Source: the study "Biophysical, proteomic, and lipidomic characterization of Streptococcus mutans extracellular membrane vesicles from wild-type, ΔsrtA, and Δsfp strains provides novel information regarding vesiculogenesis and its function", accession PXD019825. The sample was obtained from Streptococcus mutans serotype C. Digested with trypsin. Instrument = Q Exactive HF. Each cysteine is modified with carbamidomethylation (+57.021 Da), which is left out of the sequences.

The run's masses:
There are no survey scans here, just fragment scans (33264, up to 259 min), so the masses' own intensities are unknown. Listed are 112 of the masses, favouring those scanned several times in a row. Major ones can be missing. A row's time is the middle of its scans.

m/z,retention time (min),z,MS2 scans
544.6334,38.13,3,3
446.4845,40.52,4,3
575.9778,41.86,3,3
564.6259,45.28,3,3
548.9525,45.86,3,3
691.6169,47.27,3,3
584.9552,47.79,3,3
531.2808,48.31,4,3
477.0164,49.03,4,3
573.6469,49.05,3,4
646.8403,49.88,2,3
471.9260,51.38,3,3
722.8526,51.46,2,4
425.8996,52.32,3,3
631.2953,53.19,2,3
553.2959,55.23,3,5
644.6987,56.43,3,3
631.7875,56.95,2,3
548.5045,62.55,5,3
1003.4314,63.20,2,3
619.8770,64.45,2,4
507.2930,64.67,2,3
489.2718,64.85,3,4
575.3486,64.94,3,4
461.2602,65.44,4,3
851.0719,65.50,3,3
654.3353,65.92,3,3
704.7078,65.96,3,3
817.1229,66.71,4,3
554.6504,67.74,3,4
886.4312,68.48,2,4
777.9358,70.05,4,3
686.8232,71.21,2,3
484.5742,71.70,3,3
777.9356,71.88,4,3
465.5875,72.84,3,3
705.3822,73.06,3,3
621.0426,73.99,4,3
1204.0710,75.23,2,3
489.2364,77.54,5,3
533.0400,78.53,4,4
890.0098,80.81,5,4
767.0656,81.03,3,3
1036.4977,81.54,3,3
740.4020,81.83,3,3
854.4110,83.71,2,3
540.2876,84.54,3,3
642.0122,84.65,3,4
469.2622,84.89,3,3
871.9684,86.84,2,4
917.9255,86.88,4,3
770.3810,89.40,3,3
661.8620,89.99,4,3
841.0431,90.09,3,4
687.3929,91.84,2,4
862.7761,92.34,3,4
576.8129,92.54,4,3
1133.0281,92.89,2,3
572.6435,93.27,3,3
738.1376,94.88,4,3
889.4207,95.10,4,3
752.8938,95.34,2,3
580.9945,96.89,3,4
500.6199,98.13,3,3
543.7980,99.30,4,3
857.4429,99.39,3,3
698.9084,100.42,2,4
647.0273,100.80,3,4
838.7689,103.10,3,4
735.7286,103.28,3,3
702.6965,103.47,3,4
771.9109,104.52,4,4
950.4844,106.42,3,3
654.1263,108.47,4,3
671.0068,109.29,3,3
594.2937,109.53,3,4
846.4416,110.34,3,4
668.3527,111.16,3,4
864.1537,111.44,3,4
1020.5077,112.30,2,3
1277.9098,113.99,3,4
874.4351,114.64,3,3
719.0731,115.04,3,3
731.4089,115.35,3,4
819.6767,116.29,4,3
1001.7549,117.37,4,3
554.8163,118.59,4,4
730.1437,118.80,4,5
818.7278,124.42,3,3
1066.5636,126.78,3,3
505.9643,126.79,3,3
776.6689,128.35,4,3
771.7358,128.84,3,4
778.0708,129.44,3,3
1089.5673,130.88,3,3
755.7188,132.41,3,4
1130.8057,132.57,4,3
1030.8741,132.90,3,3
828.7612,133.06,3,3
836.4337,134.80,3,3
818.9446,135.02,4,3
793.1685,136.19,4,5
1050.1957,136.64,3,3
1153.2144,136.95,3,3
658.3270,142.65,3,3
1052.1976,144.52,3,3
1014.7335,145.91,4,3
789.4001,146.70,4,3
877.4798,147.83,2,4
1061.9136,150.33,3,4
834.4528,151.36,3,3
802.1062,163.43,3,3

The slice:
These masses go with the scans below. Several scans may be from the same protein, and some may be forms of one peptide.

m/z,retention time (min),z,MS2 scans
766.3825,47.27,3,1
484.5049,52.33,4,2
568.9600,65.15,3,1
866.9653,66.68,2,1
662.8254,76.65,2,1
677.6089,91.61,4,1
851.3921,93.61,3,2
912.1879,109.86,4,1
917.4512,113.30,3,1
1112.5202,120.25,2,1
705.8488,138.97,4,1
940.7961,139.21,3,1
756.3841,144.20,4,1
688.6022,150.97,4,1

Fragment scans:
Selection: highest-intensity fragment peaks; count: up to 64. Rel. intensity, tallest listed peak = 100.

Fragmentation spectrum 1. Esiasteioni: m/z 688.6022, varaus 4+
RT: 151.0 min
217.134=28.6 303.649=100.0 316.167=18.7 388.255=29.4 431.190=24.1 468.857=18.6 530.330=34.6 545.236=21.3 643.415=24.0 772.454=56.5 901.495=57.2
Leading candidate: LDGAVLASDAFFPFADNVEEIAAAGIK - tentative
From: Bifunctional purine biosynthesis protein PurH (purH, Q8DWK8), if the peptide is right
Fragment matches: y4 388.255; y6 530.330; y7 643.415; y8 772.454; y9 901.495; int. PFA 316.167; int. PFAD 431.190; int. PFADN 545.236

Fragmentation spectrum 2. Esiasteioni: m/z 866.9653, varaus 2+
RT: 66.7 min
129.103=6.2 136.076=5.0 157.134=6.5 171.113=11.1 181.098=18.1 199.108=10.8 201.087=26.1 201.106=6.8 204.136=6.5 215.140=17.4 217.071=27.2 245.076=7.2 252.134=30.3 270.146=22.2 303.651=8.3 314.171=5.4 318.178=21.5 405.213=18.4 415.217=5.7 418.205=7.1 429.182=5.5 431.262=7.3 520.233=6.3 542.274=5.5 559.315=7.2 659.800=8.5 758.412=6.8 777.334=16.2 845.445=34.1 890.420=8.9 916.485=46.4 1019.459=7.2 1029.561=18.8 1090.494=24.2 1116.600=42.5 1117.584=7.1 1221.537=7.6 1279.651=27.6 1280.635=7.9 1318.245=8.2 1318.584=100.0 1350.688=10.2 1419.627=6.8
Leading candidate: ALPTAYSIASAQQLNGK - confident
From: Bifunctional purine biosynthesis protein PurH (purH, Q8DWK8)
Fragment matches: y2 204.136; y3 318.178; y4 431.262; y5 559.315; y7 758.412; y8 845.445; y9 916.485; y10 1029.561; y11 1116.600; y12 1279.651; y13 1350.688; y1-H2O 129.103; a2 157.134; int. PTA-H2O 252.134; int. PTA 270.146; Imm-Y 136.076

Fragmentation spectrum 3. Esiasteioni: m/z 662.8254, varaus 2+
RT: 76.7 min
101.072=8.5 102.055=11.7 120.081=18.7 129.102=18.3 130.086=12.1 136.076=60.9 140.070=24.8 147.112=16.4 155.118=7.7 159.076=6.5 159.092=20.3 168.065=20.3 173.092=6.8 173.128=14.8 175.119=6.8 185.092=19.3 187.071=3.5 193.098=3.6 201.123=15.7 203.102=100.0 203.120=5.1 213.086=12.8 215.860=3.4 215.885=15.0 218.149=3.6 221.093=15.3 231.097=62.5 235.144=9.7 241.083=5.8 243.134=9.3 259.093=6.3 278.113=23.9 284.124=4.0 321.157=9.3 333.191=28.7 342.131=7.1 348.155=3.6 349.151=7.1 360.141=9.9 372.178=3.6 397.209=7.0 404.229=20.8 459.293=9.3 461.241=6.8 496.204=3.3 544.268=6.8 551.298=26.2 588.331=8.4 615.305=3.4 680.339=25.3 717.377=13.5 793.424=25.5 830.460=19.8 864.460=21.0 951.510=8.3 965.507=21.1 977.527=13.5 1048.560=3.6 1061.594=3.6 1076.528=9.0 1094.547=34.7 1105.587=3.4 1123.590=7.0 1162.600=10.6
Leading candidate: TEETALEFAWK - confident
From: Bifunctional purine biosynthesis protein PurH (purH, Q8DWK8)
Fragment matches: y1 147.112; y2 333.191; y3 404.229; y4 551.298; y5 680.339; y6 793.424; y7 864.460; y8 965.507; y9 1094.547; b2 231.097; b3 360.141; y1-H2O 129.102; y1-NH3 130.086; b2-H2O 213.086; b3-H2O 342.131; a2 203.102; int. TA 173.092; int. EE-H2O 241.083; int. LE 243.134; int. EE 259.093; int. EFA 348.155; int. ALEF 461.241; Imm-E 102.055; Imm-F 120.081; Imm-W 159.092
Looks chimeric with: YGGAFLEELQAK, 2+, precursor 663.34. Ions: y2 218.149; b2 221.093; b3 278.113; b4 349.151; y4 459.293; y5 588.331; y6 717.377; y7 830.460; y8 977.527; y9 1048.560; y10 1105.587; y11 1162.600

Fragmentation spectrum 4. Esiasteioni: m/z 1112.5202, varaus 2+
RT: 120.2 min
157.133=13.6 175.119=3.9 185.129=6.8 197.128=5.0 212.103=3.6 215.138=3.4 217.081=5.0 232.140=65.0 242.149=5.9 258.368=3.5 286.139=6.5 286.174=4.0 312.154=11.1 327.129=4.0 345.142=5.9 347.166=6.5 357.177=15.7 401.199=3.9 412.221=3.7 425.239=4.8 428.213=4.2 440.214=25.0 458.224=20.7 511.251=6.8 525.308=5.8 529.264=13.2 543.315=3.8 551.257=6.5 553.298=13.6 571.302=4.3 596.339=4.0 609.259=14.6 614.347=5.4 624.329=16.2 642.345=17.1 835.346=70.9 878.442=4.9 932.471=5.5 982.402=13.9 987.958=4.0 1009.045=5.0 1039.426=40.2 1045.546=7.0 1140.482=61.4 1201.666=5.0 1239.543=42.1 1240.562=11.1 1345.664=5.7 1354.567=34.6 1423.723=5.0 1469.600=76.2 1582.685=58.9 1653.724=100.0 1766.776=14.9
Leading candidate: AGIDTIAIDDVTGFPEMMDGR - confident
From: Bifunctional purine biosynthesis protein PurH (purH, Q8DWK8)
Fragment matches: y1 175.119; y2 232.140; y3 347.166; y5 609.259; y7 835.346; y8 982.402; y9 1039.426; y10 1140.482; y11 1239.543; y12 1354.567; y13 1469.600; y14 1582.685; y15 1653.724; y16 1766.776; b3 242.149; b4 357.177; b5 458.224; b6 571.302; b7 642.345; b5-H2O 440.214; b6-H2O 553.298; b7-H2O 624.329; a6 543.315; a7 614.347; int. IA-CO 157.133; int. IA 185.129; int. TI-H2O 197.128; int. TI 215.138; int. DT 217.081; int. GID 286.139; int. TIA 286.174; int. DTIA 401.199

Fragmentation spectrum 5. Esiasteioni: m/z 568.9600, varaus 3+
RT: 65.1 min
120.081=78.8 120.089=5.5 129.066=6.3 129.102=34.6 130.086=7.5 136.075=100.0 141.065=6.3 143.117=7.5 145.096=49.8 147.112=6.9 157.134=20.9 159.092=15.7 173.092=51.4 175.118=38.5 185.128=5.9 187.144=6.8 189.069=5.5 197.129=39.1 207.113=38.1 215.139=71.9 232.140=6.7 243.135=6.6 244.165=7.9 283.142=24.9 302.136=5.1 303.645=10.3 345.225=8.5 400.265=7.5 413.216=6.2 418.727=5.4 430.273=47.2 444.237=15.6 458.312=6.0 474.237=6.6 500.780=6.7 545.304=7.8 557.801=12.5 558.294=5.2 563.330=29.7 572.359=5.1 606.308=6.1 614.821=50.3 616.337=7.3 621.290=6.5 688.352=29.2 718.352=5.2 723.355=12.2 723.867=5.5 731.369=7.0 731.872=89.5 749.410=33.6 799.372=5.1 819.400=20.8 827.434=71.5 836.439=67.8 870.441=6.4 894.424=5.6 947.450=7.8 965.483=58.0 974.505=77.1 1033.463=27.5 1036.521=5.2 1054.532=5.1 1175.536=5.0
Leading candidate: ELSFNNIRDADAAIR - confident
From: Bifunctional purine biosynthesis protein PurH (purH, Q8DWK8)
Fragment matches: y1 175.118; y4 430.273; y5 545.304; y6 616.337; y7 731.369; y8++ 444.237; y9++ 500.780; y10++ 557.801; y11++ 614.821; y12++ 688.352; y13++ 731.872; b2 243.135; b8 974.505; y8-NH3 870.441; y11-NH3++ 606.308; y13-NH3++ 723.355; a2 215.139; Imm-F 120.081

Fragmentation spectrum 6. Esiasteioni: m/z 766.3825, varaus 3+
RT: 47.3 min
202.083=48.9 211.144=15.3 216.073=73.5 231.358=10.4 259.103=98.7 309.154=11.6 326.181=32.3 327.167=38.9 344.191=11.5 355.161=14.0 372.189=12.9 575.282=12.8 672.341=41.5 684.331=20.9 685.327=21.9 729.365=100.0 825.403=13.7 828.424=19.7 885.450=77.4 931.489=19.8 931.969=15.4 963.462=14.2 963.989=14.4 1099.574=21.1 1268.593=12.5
Leading candidate: SNGIIVTNDHM[+15.9949]TLGVGPGQTNR - fairly confident
From: Bifunctional purine biosynthesis protein PurH (purH, Q8DWK8)
Fragment matches: y5 575.282; y6 672.341; y7 729.365; y8 828.424; y9 885.450; y11 1099.574; y18++ 963.462; b2 202.083; b3 259.103; b4 372.189; b4-NH3 355.161; a4 344.191

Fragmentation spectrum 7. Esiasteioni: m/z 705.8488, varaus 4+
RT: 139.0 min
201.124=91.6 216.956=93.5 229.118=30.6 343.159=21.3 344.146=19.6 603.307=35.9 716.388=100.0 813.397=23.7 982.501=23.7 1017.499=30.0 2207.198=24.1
Leading candidate: DINLSDYFFQNAIIAGGPASVTTYDK - tentative
From: Zinc-dependent alcohol dehydrogenase family protein (IGS65_009140, A0AAX1K303), if the peptide is right
Fragment matches: y7 813.397; b2 229.118; b3 343.159; a2 201.124

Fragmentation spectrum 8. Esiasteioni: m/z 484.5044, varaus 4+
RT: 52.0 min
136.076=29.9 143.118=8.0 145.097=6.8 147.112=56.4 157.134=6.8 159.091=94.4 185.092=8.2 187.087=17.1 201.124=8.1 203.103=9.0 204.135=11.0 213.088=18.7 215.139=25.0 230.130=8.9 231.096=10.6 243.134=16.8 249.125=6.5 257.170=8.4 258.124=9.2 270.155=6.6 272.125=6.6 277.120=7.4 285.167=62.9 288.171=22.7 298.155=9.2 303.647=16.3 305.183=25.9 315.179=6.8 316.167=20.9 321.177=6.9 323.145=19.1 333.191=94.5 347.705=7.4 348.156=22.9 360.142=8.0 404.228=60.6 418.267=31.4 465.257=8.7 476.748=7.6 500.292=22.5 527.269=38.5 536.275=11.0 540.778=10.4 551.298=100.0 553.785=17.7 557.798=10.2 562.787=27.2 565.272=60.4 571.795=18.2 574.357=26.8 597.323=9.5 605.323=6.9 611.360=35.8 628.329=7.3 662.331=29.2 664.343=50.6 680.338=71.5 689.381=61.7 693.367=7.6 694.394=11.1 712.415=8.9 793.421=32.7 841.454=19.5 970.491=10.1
Compared with scan 3, the neutral mass is about 610.35 Da heavier. Recurring here: that scan's y1, y2, y3, y4, y5 and y6. Moved by the same mass: that scan's b2 to 841.454 (b7 here), b3 to 970.491 (b8 here).
Leading candidate: RQPTKTEETALEFAWK - confident
From: Bifunctional purine biosynthesis protein PurH (purH, Q8DWK8)
Fragment matches: y1 147.112; y2 333.191; y3 404.228; y4 551.298; y5 680.338; y6 793.421; b2 285.167; b5 611.360; b6 712.415; b7 841.454; b8 970.491; b9++ 536.275; b10++ 571.795; b11++ 628.329; y2-H2O 315.179; y2-NH3 316.167; y5-H2O 662.331; b4-H2O 465.257; b6-H2O 694.394; b6-H2O++ 347.705; b8-H2O++ 476.748; b9-H2O++ 527.269; b10-H2O++ 562.787; a2 257.170; int. TE-CO 203.103; int. TE-H2O 213.088; int. LE-CO 215.139; int. AW-CO 230.130; int. TE 231.096; int. LE 243.134; int. EF-CO 249.125; int. AW 258.124; int. EF 277.120; int. EFA 348.156; int. TEE 360.142; Imm-W 159.091

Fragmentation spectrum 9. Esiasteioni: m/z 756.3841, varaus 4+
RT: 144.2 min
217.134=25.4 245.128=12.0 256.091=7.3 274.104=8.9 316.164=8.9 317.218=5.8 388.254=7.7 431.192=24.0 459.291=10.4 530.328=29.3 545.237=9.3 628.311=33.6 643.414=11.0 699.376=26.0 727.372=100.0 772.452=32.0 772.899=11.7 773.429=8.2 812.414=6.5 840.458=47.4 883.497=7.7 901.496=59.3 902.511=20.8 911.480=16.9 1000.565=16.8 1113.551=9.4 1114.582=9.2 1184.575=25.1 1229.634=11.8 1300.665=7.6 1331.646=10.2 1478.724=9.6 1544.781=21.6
Leading candidate: DRLDGAVLASDAFFPFADNVEEIAAAGIK - confident
From: Bifunctional purine biosynthesis protein PurH (purH, Q8DWK8)
Fragment matches: y3 317.218; y4 388.254; y5 459.291; y6 530.328; y7 643.414; y8 772.452; y9 901.496; y10 1000.565; y12 1229.634; y13 1300.665; y15 1544.781; y15++ 772.899; b7 727.372; b8 840.458; b11 1113.551; b12 1184.575; b13 1331.646; b14 1478.724; a7 699.376; int. FP-CO 217.134; int. FP 245.128; int. ASD-H2O 256.091; int. ASD 274.104; int. PFA 316.164; int. PFAD 431.192; int. PFADN 545.237

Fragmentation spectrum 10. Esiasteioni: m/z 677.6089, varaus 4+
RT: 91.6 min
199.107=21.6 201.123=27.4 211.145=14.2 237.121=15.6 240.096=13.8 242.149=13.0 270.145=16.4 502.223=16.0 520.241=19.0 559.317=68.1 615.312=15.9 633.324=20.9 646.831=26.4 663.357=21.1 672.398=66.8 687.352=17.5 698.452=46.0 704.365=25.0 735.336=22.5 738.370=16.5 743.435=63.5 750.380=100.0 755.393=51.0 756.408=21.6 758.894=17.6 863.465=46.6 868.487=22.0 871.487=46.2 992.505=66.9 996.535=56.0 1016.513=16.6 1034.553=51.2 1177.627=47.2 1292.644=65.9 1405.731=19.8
Leading candidate: ALPTAYSIASAQQLN[+0.9840]GKELSFNNIR - fairly confident
From: Bifunctional purine biosynthesis protein PurH (purH, Q8DWK8)
Fragment matches: y5 663.357; y6 750.380; y7 863.465; y8 992.505; y10 1177.627; y11 1292.644; y11++ 646.831; y12 1405.731; b7 704.365; y13-NH3++ 758.894; int. PTA 270.145

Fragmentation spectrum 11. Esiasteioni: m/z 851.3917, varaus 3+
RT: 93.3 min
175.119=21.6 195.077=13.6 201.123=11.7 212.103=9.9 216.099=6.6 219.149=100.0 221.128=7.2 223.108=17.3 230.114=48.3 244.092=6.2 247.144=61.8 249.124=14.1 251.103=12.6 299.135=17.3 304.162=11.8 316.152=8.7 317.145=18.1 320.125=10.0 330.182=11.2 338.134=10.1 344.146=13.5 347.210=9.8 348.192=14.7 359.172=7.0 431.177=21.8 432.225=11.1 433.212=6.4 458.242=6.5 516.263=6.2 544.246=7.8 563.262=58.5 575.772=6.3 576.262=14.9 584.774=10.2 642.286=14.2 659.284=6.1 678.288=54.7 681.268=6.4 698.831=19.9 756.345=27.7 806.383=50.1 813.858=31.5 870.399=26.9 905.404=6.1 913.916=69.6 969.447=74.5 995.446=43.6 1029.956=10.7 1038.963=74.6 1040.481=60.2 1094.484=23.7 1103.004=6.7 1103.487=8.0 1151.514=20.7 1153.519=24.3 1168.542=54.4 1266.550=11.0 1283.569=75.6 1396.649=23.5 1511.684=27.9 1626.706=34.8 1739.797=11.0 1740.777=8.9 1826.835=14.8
Leading candidate: VFTQSYSLDDIDQAYKDMQER - confident
From: Zinc-dependent alcohol dehydrogenase family protein (IGS65_009140, A0AAX1K303)
Fragment matches: y1 175.119; y2 304.162; y3 432.225; y4 563.262; y5 678.288; y6 806.383; y7 969.447; y8 1040.481; y9 1168.542; y9++ 584.774; y10 1283.569; y10++ 642.286; y11 1396.649; y11++ 698.831; y12 1511.684; y12++ 756.345; y13 1626.706; y13++ 813.858; y14 1739.797; y14++ 870.399; y15 1826.835; y15++ 913.916; y17++ 1038.963; y19++ 1153.519; b2 247.144; b3 348.192; y9-NH3 1151.514; y9-H2O++ 575.772; y9-NH3++ 576.262; y10-NH3 1266.550; y15-NH3++ 905.404; y17-H2O++ 1029.956; y18-NH3++ 1094.484; b3-H2O 330.182; b4-H2O 458.242; a2 219.149; int. SL 201.123; int. TQ-H2O 212.103; int. QS 216.099; int. FT-CO 221.128; int. SY-CO 223.108; int. TQ 230.114; int. DQ 244.092; int. FT 249.124; int. SY 251.103; int. TQS-H2O 299.135; int. SLD 316.152; int. TQS 317.145; int. SYS-H2O 320.125; int. SYS 338.134; int. LDD 344.146; int. SLDD 431.177

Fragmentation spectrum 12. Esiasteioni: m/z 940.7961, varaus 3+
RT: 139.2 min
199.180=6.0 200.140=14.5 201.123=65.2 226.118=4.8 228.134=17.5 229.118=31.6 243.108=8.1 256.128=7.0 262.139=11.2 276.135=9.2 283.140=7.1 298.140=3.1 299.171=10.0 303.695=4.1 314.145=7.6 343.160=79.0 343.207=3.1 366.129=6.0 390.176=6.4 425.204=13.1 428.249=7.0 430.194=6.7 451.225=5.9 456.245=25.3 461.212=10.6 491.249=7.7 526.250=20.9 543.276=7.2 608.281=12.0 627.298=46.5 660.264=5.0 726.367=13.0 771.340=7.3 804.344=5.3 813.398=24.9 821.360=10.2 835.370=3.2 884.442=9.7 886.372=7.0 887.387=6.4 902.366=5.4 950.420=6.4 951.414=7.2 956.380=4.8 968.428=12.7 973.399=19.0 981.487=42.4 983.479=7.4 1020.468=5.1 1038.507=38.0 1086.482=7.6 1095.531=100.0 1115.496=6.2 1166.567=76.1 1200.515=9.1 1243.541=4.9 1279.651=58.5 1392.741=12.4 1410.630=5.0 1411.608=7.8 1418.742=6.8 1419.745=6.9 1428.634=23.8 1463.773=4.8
Leading candidate: DINLSDYFFQNAIIAGGPASVTTYDK - confident
From: Zinc-dependent alcohol dehydrogenase family protein (IGS65_009140, A0AAX1K303)
Fragment matches: y2 262.139; y3 425.204; y4 526.250; y5 627.298; y6 726.367; y7 813.398; y8 884.442; y9 981.487; y9++ 491.249; y10 1038.507; y11 1095.531; y12 1166.567; y13 1279.651; y14 1392.741; y15 1463.773; b2 229.118; b3 343.160; b4 456.245; b5 543.276; b7 821.360; b8 968.428; b9 1115.496; b12 1428.634; b7-NH3 804.344; b8-H2O 950.420; b8-NH3 951.414; b12-H2O 1410.630; b12-NH3 1411.608; a2 201.123; a4 428.249; int. IN-CO 200.140; int. GPA 226.118; int. IN 228.134; int. QN 243.108; int. PAS 256.128; int. FQ 276.135; int. AGGP 283.140; int. NAI 299.171; int. QNA 314.145; int. SDY 366.129; int. FQN 390.176; int. NLSD 430.194; int. FQNA 461.212

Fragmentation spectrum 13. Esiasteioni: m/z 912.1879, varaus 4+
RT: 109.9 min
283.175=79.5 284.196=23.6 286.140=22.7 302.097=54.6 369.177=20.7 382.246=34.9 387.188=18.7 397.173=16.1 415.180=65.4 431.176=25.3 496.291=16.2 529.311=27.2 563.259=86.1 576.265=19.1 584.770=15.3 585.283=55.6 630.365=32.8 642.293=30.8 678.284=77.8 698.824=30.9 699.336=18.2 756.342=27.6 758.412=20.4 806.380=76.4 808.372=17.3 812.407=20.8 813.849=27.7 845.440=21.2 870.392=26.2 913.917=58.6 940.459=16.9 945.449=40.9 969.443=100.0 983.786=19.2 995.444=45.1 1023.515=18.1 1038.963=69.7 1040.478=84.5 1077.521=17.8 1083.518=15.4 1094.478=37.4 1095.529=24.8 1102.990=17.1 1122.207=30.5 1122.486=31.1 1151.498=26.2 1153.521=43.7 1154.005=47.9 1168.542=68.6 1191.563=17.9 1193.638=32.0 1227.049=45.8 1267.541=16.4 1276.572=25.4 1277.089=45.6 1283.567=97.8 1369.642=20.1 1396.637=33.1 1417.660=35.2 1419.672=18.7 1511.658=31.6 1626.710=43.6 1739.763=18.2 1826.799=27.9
Against scan 11, this peptide measures about 1093.57 Da heavier. The peaks in common include scan 11's y13, y13++, y14, y14++, y15, y15++, y17++ and y19++.
Leading candidate: AVLDGEINPGKVFTQSYSLDDIDQAYKDMQER - confident
From: Zinc-dependent alcohol dehydrogenase family protein (IGS65_009140, A0AAX1K303)
Fragment matches: y4 563.259; y5 678.284; y6 806.380; y7 969.443; y8 1040.478; y9 1168.542; y9++ 584.770; y10 1283.567; y10++ 642.293; y11 1396.637; y11++ 698.824; y12 1511.658; y12++ 756.342; y13 1626.710; y13++ 813.849; y14 1739.763; y14++ 870.392; y15 1826.799; y15++ 913.917; y16++ 995.444; y17++ 1038.963; y18++ 1102.990; y19++ 1153.521; y20++ 1227.049; y21++ 1276.572; y24++ 1417.660; y24+++ 945.449; b3 284.196; b6 585.283; b8 812.407; b12 1193.638; y9-NH3 1151.498; y9-NH3++ 576.265; y18-NH3++ 1094.478; int. PGK 283.175; int. LDG 286.140; int. DGE 302.097; int. PGKV 382.246; int. LDGE 415.180; int. SLDD 431.176; int. PGKVF 529.311

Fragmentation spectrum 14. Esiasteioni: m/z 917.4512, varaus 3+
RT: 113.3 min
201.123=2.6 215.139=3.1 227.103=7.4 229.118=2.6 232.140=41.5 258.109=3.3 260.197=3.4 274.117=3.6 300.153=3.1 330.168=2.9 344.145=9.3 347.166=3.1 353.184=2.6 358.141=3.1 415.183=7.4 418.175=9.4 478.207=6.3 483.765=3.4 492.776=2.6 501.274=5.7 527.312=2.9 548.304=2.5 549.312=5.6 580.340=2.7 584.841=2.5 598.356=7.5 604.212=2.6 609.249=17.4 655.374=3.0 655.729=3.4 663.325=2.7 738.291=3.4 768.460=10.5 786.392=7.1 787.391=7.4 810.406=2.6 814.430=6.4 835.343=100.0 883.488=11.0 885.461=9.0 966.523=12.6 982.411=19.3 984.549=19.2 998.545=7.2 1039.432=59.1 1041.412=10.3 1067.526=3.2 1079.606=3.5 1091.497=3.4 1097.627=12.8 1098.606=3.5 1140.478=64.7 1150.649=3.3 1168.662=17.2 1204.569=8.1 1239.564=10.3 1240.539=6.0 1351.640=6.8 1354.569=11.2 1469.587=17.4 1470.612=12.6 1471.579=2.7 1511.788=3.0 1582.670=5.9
Against scan 4, this peptide measures about 526.31 Da heavier. The peaks in common include scan 4's y7, y8, y9, y10, y11, y12, y13 and y14. Shifted by that mass: that scan's b3 to 768.460 (b8 here), b4 to 883.488 (b9 here), b5 to 984.549 (b10 here), b6 to 1097.627 (b11 here), b7 to 1168.662 (b12 here).
Leading candidate: VALDKAGIDTIAIDDVTGFPEMMDGR - confident
From: Bifunctional purine biosynthesis protein PurH (purH, Q8DWK8)
Fragment matches: y2 232.140; y3 347.166; y4 478.207; y5 609.249; y6 738.291; y7 835.343; y7++ 418.175; y8 982.411; y9 1039.432; y10 1140.478; y11 1239.564; y12 1354.569; y13 1469.587; y14 1582.670; b5 527.312; b6 598.356; b7 655.374; b8 768.460; b9 883.488; b10 984.549; b10++ 492.776; b11 1097.627; b11++ 549.312; b12 1168.662; b12++ 584.841; b15 1511.788; b6-H2O 580.340; b10-H2O 966.523; b10-H2O++ 483.765; b11-H2O 1079.606; b12-H2O 1150.649; int. VT 201.123; int. TI 215.139; int. PE 227.103; int. LD 229.118; int. ALD 300.153; int. IDT 330.168; int. IDD 344.145; int. PEM 358.141; int. AIDD 415.183; int. PEMMD 604.212

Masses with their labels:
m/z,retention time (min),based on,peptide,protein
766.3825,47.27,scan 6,SNGIIVTNDHM[+15.9949]TLGVGPGQTNR,purH
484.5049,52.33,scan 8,RQPTKTEETALEFAWK,purH
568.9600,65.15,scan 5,ELSFNNIRDADAAIR,purH
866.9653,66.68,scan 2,ALPTAYSIASAQQLNGK,purH
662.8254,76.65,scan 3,TEETALEFAWK,purH
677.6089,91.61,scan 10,ALPTAYSIASAQQLN[+0.9840]GKELSFNNIR,purH
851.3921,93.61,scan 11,VFTQSYSLDDIDQAYKDMQER,Zinc-dependent alcohol dehydrogenase family protein (A0AAX1K303)
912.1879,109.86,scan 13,AVLDGEINPGKVFTQSYSLDDIDQAYKDMQER,Zinc-dependent alcohol dehydrogenase family protein (A0AAX1K303)
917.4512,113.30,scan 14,VALDKAGIDTIAIDDVTGFPEMMDGR,purH
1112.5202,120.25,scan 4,AGIDTIAIDDVTGFPEMMDGR,purH
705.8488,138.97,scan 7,DINLSDYFFQNAIIAGGPASVTTYDK (uncertain),"Zinc-dependent alcohol dehydrogenase family protein (A0AAX1K303), if the peptide is right"
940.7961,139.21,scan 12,DINLSDYFFQNAIIAGGPASVTTYDK,Zinc-dependent alcohol dehydrogenase family protein (A0AAX1K303)
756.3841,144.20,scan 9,DRLDGAVLASDAFFPFADNVEEIAAAGIK,purH
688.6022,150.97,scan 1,LDGAVLASDAFFPFADNVEEIAAAGIK (uncertain),"purH, if the peptide is right"

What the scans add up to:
- Scans 2, 3, 4, 5, 6, 8, 9, 10 and 14: 9 peptides of Bifunctional purine biosynthesis protein PurH (purH, Q8DWK8). These scans cover residues 37-62, 228-259, 396-411, 418-439 and 452-480 of its 515 residues. Scan 1 may belong here too.
- Scans 11, 12 and 13: 3 peptides of Zinc-dependent alcohol dehydrogenase family protein (IGS65_009140, A0AAX1K303). These scans cover residues 276-301 and 307-338 of its 349 residues. Scan 7 may belong here too.